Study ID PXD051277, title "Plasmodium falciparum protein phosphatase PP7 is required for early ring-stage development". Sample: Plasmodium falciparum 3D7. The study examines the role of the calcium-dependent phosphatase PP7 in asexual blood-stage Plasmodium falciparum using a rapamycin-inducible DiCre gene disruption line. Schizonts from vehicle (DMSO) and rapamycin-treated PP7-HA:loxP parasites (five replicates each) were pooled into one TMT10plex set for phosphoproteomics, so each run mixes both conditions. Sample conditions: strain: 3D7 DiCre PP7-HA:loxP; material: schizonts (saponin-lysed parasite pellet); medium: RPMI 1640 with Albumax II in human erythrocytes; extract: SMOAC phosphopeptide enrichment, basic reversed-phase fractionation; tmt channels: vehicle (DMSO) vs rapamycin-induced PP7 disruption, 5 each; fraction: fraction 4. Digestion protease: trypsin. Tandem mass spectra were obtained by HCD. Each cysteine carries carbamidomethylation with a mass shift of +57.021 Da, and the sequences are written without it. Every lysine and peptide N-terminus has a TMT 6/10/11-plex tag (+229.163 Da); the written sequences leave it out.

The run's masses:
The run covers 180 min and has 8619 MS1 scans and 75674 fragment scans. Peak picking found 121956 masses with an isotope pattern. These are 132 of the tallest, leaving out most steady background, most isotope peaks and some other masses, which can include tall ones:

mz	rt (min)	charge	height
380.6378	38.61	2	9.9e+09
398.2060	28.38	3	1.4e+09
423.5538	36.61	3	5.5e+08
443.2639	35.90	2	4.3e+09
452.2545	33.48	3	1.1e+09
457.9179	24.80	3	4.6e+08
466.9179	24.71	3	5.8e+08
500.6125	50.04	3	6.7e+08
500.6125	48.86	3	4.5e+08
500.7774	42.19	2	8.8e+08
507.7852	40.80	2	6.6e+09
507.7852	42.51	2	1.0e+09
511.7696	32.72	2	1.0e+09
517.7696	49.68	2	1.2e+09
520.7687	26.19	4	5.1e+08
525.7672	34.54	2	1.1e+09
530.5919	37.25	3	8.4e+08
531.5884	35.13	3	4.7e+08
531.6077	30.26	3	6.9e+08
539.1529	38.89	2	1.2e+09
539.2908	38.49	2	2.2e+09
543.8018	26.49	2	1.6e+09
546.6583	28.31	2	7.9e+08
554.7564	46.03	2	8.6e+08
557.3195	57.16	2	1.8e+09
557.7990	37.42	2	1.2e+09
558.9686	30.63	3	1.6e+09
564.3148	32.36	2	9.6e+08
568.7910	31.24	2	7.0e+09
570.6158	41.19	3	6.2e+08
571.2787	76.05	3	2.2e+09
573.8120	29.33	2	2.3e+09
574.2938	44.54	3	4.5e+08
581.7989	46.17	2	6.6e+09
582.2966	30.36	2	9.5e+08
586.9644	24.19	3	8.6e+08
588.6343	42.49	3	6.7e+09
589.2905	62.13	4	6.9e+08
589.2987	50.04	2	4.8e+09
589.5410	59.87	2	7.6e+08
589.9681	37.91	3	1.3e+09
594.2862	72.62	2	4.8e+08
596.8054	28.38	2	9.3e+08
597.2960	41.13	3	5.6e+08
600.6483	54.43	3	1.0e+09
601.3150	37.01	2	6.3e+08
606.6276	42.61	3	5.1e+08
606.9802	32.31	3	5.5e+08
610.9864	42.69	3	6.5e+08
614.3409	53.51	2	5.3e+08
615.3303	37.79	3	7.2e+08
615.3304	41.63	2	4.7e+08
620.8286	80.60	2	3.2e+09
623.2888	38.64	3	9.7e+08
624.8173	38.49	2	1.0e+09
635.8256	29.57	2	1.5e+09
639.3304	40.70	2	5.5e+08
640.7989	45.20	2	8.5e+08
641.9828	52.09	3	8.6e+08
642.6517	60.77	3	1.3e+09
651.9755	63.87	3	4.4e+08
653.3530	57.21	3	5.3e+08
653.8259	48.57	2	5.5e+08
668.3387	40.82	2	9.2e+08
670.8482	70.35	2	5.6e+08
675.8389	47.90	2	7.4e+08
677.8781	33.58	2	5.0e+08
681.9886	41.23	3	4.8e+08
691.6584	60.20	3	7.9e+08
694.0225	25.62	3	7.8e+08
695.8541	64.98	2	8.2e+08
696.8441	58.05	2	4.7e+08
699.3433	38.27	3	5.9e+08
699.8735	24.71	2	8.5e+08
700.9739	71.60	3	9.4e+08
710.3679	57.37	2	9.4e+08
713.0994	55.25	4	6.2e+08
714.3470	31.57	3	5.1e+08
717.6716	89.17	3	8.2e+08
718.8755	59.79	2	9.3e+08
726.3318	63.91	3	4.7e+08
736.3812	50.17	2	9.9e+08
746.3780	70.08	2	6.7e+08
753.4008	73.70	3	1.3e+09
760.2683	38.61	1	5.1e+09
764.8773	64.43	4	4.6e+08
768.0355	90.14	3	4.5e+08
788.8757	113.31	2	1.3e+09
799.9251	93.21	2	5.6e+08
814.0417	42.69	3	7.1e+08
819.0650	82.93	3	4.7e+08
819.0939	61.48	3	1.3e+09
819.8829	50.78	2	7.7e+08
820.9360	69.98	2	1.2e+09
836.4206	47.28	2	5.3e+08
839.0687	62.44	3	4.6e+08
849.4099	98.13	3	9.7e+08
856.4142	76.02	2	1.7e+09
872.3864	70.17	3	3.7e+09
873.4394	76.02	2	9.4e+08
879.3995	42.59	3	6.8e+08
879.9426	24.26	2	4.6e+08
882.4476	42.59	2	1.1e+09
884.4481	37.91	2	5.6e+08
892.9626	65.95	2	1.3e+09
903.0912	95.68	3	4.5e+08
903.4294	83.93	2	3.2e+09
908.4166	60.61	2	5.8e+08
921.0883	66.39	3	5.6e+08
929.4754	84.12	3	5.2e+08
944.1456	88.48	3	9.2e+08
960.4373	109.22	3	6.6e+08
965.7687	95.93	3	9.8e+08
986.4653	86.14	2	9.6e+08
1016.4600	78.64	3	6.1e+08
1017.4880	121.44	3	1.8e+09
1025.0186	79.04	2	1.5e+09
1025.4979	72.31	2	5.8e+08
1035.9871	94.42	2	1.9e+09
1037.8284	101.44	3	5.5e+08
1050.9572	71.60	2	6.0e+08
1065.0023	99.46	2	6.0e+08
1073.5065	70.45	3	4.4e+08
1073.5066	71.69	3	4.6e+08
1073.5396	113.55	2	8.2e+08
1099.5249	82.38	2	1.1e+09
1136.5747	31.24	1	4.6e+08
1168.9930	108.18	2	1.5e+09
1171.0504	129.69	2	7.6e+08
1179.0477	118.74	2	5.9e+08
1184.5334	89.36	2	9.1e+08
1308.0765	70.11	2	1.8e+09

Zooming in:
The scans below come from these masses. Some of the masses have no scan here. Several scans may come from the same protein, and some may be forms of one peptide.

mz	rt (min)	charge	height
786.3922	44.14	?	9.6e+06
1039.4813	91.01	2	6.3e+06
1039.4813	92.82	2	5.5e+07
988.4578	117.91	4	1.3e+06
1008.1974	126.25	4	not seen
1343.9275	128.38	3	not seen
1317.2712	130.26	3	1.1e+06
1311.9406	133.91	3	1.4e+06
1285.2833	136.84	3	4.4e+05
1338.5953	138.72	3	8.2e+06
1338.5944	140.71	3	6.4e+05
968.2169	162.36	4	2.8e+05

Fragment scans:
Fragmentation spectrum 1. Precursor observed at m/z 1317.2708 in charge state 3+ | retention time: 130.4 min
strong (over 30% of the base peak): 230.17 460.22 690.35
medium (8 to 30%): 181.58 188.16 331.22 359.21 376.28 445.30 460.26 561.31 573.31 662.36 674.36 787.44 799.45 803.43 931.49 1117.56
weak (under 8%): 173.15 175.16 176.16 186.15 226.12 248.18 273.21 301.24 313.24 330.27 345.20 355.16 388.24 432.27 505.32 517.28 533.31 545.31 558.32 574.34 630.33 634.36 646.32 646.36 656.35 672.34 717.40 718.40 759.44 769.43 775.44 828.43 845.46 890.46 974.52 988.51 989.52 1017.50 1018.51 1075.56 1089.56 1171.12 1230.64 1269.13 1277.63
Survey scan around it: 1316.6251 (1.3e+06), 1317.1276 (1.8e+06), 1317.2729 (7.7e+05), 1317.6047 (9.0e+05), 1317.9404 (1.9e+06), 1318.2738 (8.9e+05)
Top hit: ETTEIQGEIM[Oxidation]GETKS[Phospho]S[Phospho]IEADFEPQECK
Confidence: 0.40
Next best: ETTEIQGEIM[Oxidation]GET[Phospho]KSS[Phospho]IEADFEPQECK (0.25); ETTEIQGEIM[Oxidation]GET[Phospho]KS[Phospho]SIEADFEPQECK (0.20)
From: Coronin (PF3D7_1251200, Q8I4S2)
Interpreted peaks under the best match: intact tag 230.17, b(4) 690.35, y(1) 376.28, b(1) 359.21, b(5) 803.43, a(4) 662.36, b(8) 1117.56, a(1) 331.22, b(2) 460.26, b(6) 931.49, b(3) 561.31, int EPQ 355.16, a(5) 775.44, b(9) 1230.64, b(7) isotope 989.52, y(5) 890.46, a(2) 432.27, b(7) 988.51, a(3) 533.31, b(4)-H2O 672.34, a(8) 1089.56

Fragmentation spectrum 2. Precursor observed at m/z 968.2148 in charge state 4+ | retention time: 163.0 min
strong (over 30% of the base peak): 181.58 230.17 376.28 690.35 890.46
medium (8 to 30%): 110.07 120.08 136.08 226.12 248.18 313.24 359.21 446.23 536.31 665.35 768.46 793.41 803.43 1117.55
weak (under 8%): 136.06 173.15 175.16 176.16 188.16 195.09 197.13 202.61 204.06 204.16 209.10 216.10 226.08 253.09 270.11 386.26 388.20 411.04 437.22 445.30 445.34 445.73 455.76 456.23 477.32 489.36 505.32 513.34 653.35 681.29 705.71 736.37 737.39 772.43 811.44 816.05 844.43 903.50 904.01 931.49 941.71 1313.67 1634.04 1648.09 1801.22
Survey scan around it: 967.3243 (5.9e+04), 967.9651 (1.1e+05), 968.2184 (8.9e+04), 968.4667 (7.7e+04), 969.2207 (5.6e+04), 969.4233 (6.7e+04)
Top hit: ETTEIQGEIM[Oxidation]GETKS[Phospho]SIEADFEPQECK
Confidence: 0.35
Next best: ETTEIQGEIM[Oxidation]GETKSS[Phospho]IEADFEPQECK (0.35); ETTEIQGEIM[Oxidation]GET[Phospho]KSSIEADFEPQECK (0.20)
From: Coronin (PF3D7_1251200, Q8I4S2)
Interpreted peaks under the best match: intact tag 230.17, y(1) 376.28, b(4) 690.35, y(5) 890.46, y(3) 665.35, y(2) 536.31, b(5) 803.43, b(1) 359.21, b(8) 1117.55, y(4) 793.41, imm F 120.08, b(6) 931.49, y(5)++ 445.73, y(5)-NH3++ 437.22, y(4)-H2O++ 388.20, a(6) 903.50

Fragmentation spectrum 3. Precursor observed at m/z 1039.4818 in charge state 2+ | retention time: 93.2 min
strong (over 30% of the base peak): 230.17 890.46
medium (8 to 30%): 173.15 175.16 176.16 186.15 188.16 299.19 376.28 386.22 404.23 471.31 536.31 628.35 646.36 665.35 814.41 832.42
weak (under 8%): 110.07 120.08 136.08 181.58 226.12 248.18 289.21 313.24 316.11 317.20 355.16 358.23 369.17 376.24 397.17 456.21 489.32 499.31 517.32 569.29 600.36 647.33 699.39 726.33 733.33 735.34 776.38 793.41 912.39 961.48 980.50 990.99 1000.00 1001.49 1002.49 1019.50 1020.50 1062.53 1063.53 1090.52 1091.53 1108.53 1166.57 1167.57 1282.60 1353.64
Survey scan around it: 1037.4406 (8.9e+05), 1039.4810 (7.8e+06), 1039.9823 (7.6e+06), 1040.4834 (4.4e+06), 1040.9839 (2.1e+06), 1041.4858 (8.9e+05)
Top hit: S[Phospho]SIEADFEPQECK
Confidence: 0.75
Next best: SS[Phospho]IEADFEPQECK (0.25)
From: Coronin (PF3D7_1251200, Q8I4S2)
Interpreted peaks under the best match: intact tag 230.17, y(5) 890.46, y(1) 376.28, y(2) 536.31, b(2)-H3PO4 386.22, b(6)-H3PO4 814.41, y(3) 665.35, b(4)-H3PO4 628.35, b(1) 397.17, b(8)-H3PO4 isotope 1091.53, int EPQ 355.16, a(3) 569.29, b(8)-H3PO4 1090.52, imm F 120.08, b(7)-H3PO4 961.48, b(3)-H3PO4 499.31, b(4) 726.33, y(6) isotope 1020.50, a(2) 456.21, y(7) 1166.57, y(4) 793.41, b(5)-H3PO4 699.39, y(6) 1019.50, y(4)-NH3 776.38, y(6)-H2O isotope 1002.49, int EAD 316.11, y(6)-H2O 1001.49, b(6) 912.39, a(1) 369.17, y(3)-H2O 647.33

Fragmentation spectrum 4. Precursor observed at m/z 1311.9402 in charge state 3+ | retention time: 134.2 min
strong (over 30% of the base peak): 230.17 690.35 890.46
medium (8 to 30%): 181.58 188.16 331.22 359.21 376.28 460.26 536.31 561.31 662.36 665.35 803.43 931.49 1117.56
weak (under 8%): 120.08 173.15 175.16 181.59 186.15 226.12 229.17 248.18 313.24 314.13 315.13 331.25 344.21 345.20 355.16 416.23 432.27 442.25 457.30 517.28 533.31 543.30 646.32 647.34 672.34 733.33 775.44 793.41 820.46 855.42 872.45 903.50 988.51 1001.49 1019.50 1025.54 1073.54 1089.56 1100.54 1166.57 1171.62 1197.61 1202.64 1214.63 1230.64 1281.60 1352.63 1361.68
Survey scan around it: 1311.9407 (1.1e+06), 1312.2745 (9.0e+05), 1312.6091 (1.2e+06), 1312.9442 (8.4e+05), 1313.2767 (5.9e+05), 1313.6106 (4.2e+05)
Top hit: ETTEIQGEIMGETKS[Phospho]S[Phospho]IEADFEPQECK
Confidence: 0.45
Next best: ETTEIQGEIMGET[Phospho]KSS[Phospho]IEADFEPQECK (0.30); ETTEIQGEIMGET[Phospho]KS[Phospho]SIEADFEPQECK (0.20)
From: Coronin (PF3D7_1251200, Q8I4S2)
Interpreted peaks under the best match: intact tag 230.17, b(4) 690.35, y(5) 890.46, b(1) 359.21, y(1) 376.28, y(2) 536.31, b(5) 803.43, a(4) 662.36, b(8) 1117.56, b(3) 561.31, a(1) 331.22, b(2) 460.26, y(3) 665.35, b(6) 931.49, y(7) 1166.57, b(7) 988.51, int EPQ 355.16, a(2) 432.27, b(4)-H2O 672.34, int PQ 226.12, a(3) 533.31, a(5) 775.44, a(8) 1089.56, b(3)-H2O 543.30, b(9) 1230.64, y(3)-H2O 647.34, y(5)-H2O 872.45, y(4) 793.41, a(6) 903.50, y(6) 1019.50, y(9) 1352.63, y(8) 1281.60, y(6)-H2O 1001.49, int QGE 315.13, b(10) 1361.68, imm F 120.08, b(2)-H2O 442.25, a(9) 1202.64

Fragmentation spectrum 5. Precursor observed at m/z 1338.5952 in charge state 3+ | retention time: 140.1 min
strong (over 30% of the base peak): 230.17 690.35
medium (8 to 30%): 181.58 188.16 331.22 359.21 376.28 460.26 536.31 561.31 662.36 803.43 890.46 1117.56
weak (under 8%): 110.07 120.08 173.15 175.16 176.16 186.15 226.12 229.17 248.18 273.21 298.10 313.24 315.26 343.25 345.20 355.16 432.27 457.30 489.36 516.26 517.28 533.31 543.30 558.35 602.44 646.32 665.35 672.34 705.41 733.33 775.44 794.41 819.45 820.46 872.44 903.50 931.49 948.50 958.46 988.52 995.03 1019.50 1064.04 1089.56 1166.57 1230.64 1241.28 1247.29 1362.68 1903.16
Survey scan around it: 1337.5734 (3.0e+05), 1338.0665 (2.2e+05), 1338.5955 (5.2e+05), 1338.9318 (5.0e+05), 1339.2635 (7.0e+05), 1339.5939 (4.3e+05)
Top hit: ETTEIQGEIMGET[Phospho]KS[Phospho]S[Phospho]IEADFEPQECK
Confidence: 0.85
Next best: other (0.15)
From: Coronin (PF3D7_1251200, Q8I4S2)
Interpreted peaks: intact tag 230.17, b(4) 690.35, y(5) 890.46, y(1) 376.28, b(1) 359.21, y(2) 536.31, b(5) 803.43, a(4) 662.36, b(8) 1117.56, b(2) 460.26, a(1) 331.22, b(3) 561.31, b(6) 931.49, y(3) 665.35, a(8) 1089.56, b(7) 988.52, y(7) 1166.57, a(3) 533.31, b(9) 1230.64, a(2) 432.27, imm F 120.08, a(5) 775.44, b(3)-H2O 543.30, int PQ 226.12, b(4)-H2O 672.34, int EPQ 355.16, y(5)-H2O 872.44, a(6) 903.50, y(6) 1019.50

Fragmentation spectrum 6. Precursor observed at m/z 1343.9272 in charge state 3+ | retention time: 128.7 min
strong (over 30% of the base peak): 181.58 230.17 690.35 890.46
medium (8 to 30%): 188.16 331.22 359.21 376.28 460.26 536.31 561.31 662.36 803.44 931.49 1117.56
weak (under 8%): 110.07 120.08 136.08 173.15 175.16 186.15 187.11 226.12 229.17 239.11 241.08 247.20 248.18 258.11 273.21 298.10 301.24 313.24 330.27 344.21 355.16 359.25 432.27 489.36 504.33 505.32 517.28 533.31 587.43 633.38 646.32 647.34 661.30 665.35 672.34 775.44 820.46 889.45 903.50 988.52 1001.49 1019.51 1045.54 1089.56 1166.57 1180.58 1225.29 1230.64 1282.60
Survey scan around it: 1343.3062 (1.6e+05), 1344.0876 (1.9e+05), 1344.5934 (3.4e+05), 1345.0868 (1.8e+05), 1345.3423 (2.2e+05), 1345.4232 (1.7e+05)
Compared with scan 5, the neutral mass is about 16.00 Da heavier. Shared peaks include scan 5's b(8), b(9), y(1), y(2), y(3), y(5), y(6) and y(7).
Top hit: ETTEIQGEIM[Oxidation]GET[Phospho]KS[Phospho]S[Phospho]IEADFEPQECK
Confidence: 0.85
Next best: other (0.15)
From: Coronin (PF3D7_1251200, Q8I4S2)
Interpreted peaks: intact tag 230.17, y(5) 890.46, b(4) 690.35, y(1) 376.28, b(1) 359.21, y(2) 536.31, a(4) 662.36, b(5) 803.44, b(8) 1117.56, b(2) 460.26, b(6) 931.49, b(3) 561.31, a(1) 331.22, y(3) 665.35, y(7) 1166.57, b(7) 988.52, a(8) 1089.56, y(3)-H2O 647.34, int PQ 226.12, a(5) 775.44, b(4)-H2O 672.34, a(2) 432.27, a(3) 533.31, imm F 120.08, a(6) 903.50, int QE 258.11, b(9) 1230.64, y(6) 1019.51, int EPQ 355.16, y(1)-NH3 359.25, y(6)-H2O 1001.49

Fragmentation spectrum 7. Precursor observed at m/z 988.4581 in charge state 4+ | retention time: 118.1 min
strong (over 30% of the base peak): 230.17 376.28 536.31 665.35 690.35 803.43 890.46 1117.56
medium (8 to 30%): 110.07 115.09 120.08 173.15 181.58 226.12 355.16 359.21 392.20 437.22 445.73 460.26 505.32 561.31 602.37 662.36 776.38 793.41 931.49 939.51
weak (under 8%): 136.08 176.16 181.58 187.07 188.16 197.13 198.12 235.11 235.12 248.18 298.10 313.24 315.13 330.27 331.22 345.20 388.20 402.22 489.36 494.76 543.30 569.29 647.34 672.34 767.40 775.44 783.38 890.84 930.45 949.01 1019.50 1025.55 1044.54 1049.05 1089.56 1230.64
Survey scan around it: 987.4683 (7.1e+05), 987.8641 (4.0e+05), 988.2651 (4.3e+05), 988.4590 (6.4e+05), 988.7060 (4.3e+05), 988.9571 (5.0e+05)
Top hit: ETTEIQGEIM[Oxidation]GETKS[Phospho]S[Phospho]IEADFEPQECK selected as M+1
Confidence: 0.45
Next best: ETTEIQGEIM[Oxidation]GET[Phospho]KS[Phospho]SIEADFEPQECK selected as M+1 (0.25); ETTEIQGEIM[Oxidation]GET[Phospho]KSS[Phospho]IEADFEPQECK selected as M+1 (0.25)
From: Coronin (PF3D7_1251200, Q8I4S2)
Interpreted peaks under the best match: intact tag 230.17, b(4) 690.35, y(5) 890.46, y(1) 376.28, y(2) 536.31, y(3) 665.35, b(5) 803.43, b(8) 1117.56, b(6) 931.49, y(5)++ 445.73, imm F 120.08, int PQ 226.12, b(1) 359.21, y(4) 793.41, a(4) 662.36, b(3) 561.31, b(2) 460.26, y(4)-NH3 776.38, y(5)-NH3++ 437.22, int EPQ 355.16, b(9) 1230.64, a(8) 1089.56, a(1) 331.22, y(4)-H2O++ 388.20, int GE 187.07, y(3)-H2O 647.34, y(6) 1019.50, b(3)-H2O 543.30, int PQ-CO 198.12, a(5) 775.44, int QGE 315.13, b(4)-H2O 672.34

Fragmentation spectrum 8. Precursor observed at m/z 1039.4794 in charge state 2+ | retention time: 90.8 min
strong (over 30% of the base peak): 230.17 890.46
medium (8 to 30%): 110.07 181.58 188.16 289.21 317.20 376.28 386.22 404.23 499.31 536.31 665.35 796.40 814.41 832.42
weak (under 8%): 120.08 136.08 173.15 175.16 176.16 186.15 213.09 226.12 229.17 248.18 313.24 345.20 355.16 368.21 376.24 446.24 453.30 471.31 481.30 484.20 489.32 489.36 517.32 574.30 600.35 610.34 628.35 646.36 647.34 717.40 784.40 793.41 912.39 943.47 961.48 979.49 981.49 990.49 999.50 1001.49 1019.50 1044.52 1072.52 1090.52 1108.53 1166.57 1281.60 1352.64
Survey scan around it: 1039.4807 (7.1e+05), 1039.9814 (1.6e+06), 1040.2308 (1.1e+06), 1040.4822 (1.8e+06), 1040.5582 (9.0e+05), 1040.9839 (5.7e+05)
Compared with scan 5, the neutral mass is about 1935.82 Da lighter. The peaks in common include scan 5's y(1), y(2), y(3), y(5), y(6) and y(7).
Top hit: SS[Phospho]IEADFEPQECK
Confidence: 0.98
From: Coronin (PF3D7_1251200, Q8I4S2)
Interpreted peaks: intact tag 230.17, y(5) 890.46, b(2)-H3PO4 386.22, y(1) 376.28, y(2) 536.31, b(1) 317.20, y(3) 665.35, b(6)-H3PO4 814.41, a(1) 289.21, b(3)-H3PO4 499.31, b(4)-H3PO4 628.35, y(7) 1166.57, b(8)-H3PO4 1090.52, int EPQ 355.16, imm F 120.08, precursor-H3PO4++ 990.49, y(3)-H2O 647.34, y(6)-H2O 1001.49, b(7)-H3PO4 961.48, b(2) 484.20, b(6) 912.39, y(9) 1352.64, y(6) 1019.50, y(4) 793.41, y(8) 1281.60

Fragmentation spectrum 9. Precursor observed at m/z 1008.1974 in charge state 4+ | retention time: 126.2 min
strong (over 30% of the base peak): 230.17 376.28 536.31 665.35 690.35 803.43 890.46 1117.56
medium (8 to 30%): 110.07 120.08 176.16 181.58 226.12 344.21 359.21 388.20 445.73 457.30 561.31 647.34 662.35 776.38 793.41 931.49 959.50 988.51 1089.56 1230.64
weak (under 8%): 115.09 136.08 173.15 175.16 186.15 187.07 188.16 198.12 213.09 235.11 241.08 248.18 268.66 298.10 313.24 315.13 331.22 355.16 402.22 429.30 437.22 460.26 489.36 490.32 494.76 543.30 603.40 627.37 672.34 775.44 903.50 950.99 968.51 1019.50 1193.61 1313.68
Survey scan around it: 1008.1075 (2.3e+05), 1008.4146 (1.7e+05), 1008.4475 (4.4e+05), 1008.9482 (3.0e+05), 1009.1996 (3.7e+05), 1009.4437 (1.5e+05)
Same neutral mass as scan 6, at another charge, but 2 min earlier. Shared peaks include scan 6's b(7), b(8), b(9), y(1), y(2), y(3), y(5) and y(6).
Top hit: ETTEIQGEIM[Oxidation]GET[Phospho]KS[Phospho]S[Phospho]IEADFEPQECK
Confidence: 0.85
Next best: other (0.15)
From: Coronin (PF3D7_1251200, Q8I4S2)
Interpreted peaks: intact tag 230.17, y(5) 890.46, b(4) 690.35, y(1) 376.28, y(3) 665.35, y(2) 536.31, b(5) 803.43, b(8) 1117.56, b(6) 931.49, y(5)++ 445.73, imm F 120.08, int PQ 226.12, b(1) 359.21, b(3) 561.31, y(4) 793.41, y(4)-NH3 776.38, b(9) 1230.64, b(7) 988.51, a(8) 1089.56, y(4)-H2O++ 388.20, a(4) 662.35, y(3)-H2O 647.34, y(5)-NH3++ 437.22, b(2) 460.26, int PQ-CO 198.12, a(5) 775.44, y(6) 1019.50, int EPQ 355.16, b(3)-H2O 543.30, a(6) 903.50, b(4)-H2O 672.34, y(2)++ 268.66, int GE 187.07, a(1) 331.22, b(10)-CH4SO 1313.68, int QGE 315.13

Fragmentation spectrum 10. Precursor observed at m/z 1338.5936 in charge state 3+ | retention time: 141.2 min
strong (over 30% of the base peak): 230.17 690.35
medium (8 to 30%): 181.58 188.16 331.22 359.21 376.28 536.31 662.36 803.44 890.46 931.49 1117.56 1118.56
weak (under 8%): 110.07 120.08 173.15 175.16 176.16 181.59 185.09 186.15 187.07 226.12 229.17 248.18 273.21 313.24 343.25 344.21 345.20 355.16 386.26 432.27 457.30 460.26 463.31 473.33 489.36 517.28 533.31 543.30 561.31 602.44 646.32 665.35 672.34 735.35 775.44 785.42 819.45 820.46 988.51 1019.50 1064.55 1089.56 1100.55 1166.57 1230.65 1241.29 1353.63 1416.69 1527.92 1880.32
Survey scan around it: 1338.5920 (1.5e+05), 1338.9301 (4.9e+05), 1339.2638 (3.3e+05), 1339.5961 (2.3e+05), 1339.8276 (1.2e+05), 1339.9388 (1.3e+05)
The same precursor as scan 5. The peaks in common include that scan's b(8), b(9), y(1), y(2), y(3), y(5), y(6) and y(7).
Top hit: ETTEIQGEIMGET[Phospho]KS[Phospho]S[Phospho]IEADFEPQECK
Confidence: 0.85
Next best: other (0.15)
From: Coronin (PF3D7_1251200, Q8I4S2)
Interpreted peaks: intact tag 230.17, b(4) 690.35, y(1) 376.28, y(5) 890.46, b(1) 359.21, b(5) 803.44, y(2) 536.31, a(1) 331.22, b(8) isotope 1118.56, a(4) 662.36, b(6) 931.49, b(8) 1117.56, b(2) 460.26, y(3) 665.35, b(3) 561.31, b(3)-H2O 543.30, imm F 120.08, int EPQ 355.16, b(4)-H2O 672.34, y(7) 1166.57, a(3) 533.31, a(5) 775.44, b(9) 1230.65, b(7) 988.51, a(2) 432.27, b(5)-H2O 785.42, a(8) 1089.56, y(6) 1019.50, int GE 187.07, int PQ 226.12

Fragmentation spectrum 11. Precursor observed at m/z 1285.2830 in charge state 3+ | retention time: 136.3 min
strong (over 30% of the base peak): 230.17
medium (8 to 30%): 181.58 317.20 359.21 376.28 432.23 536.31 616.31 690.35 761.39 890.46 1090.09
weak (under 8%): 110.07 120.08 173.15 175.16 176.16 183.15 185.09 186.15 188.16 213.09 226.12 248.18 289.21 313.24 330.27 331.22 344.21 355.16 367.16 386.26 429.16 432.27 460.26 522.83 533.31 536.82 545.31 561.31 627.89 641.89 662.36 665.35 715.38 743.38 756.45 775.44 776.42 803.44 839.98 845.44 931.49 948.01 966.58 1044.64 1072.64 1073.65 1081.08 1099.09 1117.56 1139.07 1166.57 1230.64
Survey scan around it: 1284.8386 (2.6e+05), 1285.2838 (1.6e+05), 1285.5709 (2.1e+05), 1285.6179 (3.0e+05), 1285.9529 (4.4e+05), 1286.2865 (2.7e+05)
Top hit: ETTEIQGEIMGETKSS[Phospho]IEADFEPQECK
Confidence: 0.40
Next best: ETTEIQGEIMGETKS[Phospho]SIEADFEPQECK (0.35); ETTEIQGEIMGET[Phospho]KSSIEADFEPQECK (0.20)
From: Coronin (PF3D7_1251200, Q8I4S2)
Interpreted peaks under the best match: intact tag 230.17, y(1) 376.28, b(4) 690.35, y(5) 890.46, b(1) 359.21, y(2) 536.31, a(1) 331.22, b(5) 803.44, b(8) 1117.56, b(2) 460.26, b(3) 561.31, a(4) 662.36, a(2) 432.27, b(6) 931.49, y(3) 665.35, y(7) 1166.57, a(5) 775.44, a(3) 533.31, b(9) 1230.64, imm F 120.08, int EPQ 355.16

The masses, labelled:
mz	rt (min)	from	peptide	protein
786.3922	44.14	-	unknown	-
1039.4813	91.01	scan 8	SS[Phospho]IEADFEPQECK	Coronin (Q8I4S2)
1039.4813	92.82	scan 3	S[Phospho]SIEADFEPQECK (site uncertain)	Coronin (Q8I4S2)
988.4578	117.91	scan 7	ETTEIQGEIM[Oxidation]GETKS[Phospho]S[Phospho]IEADFEPQECK selected as M+1 (site uncertain)	Coronin (Q8I4S2)
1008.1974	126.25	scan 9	ETTEIQGEIM[Oxidation]GET[Phospho]KS[Phospho]S[Phospho]IEADFEPQECK	Coronin (Q8I4S2)
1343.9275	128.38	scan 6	ETTEIQGEIM[Oxidation]GET[Phospho]KS[Phospho]S[Phospho]IEADFEPQECK	Coronin (Q8I4S2)
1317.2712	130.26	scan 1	ETTEIQGEIM[Oxidation]GETKS[Phospho]S[Phospho]IEADFEPQECK (site uncertain)	Coronin (Q8I4S2)
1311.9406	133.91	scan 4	ETTEIQGEIMGETKS[Phospho]S[Phospho]IEADFEPQECK (site uncertain)	Coronin (Q8I4S2)
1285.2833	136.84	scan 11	ETTEIQGEIMGETKSS[Phospho]IEADFEPQECK (site uncertain)	Coronin (Q8I4S2)
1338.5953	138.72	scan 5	ETTEIQGEIMGET[Phospho]KS[Phospho]S[Phospho]IEADFEPQECK	Coronin (Q8I4S2)
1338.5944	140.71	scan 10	ETTEIQGEIMGET[Phospho]KS[Phospho]S[Phospho]IEADFEPQECK	Coronin (Q8I4S2)
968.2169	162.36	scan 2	ETTEIQGEIM[Oxidation]GETKS[Phospho]SIEADFEPQECK (site uncertain)	Coronin (Q8I4S2)

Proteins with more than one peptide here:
- Scans 1, 2, 3, 4, 5, 6, 7, 8, 9, 10 and 11: 2 peptides of Coronin (PF3D7_1251200, Q8I4S2). These scans cover residues 439-465 of its 602 residues.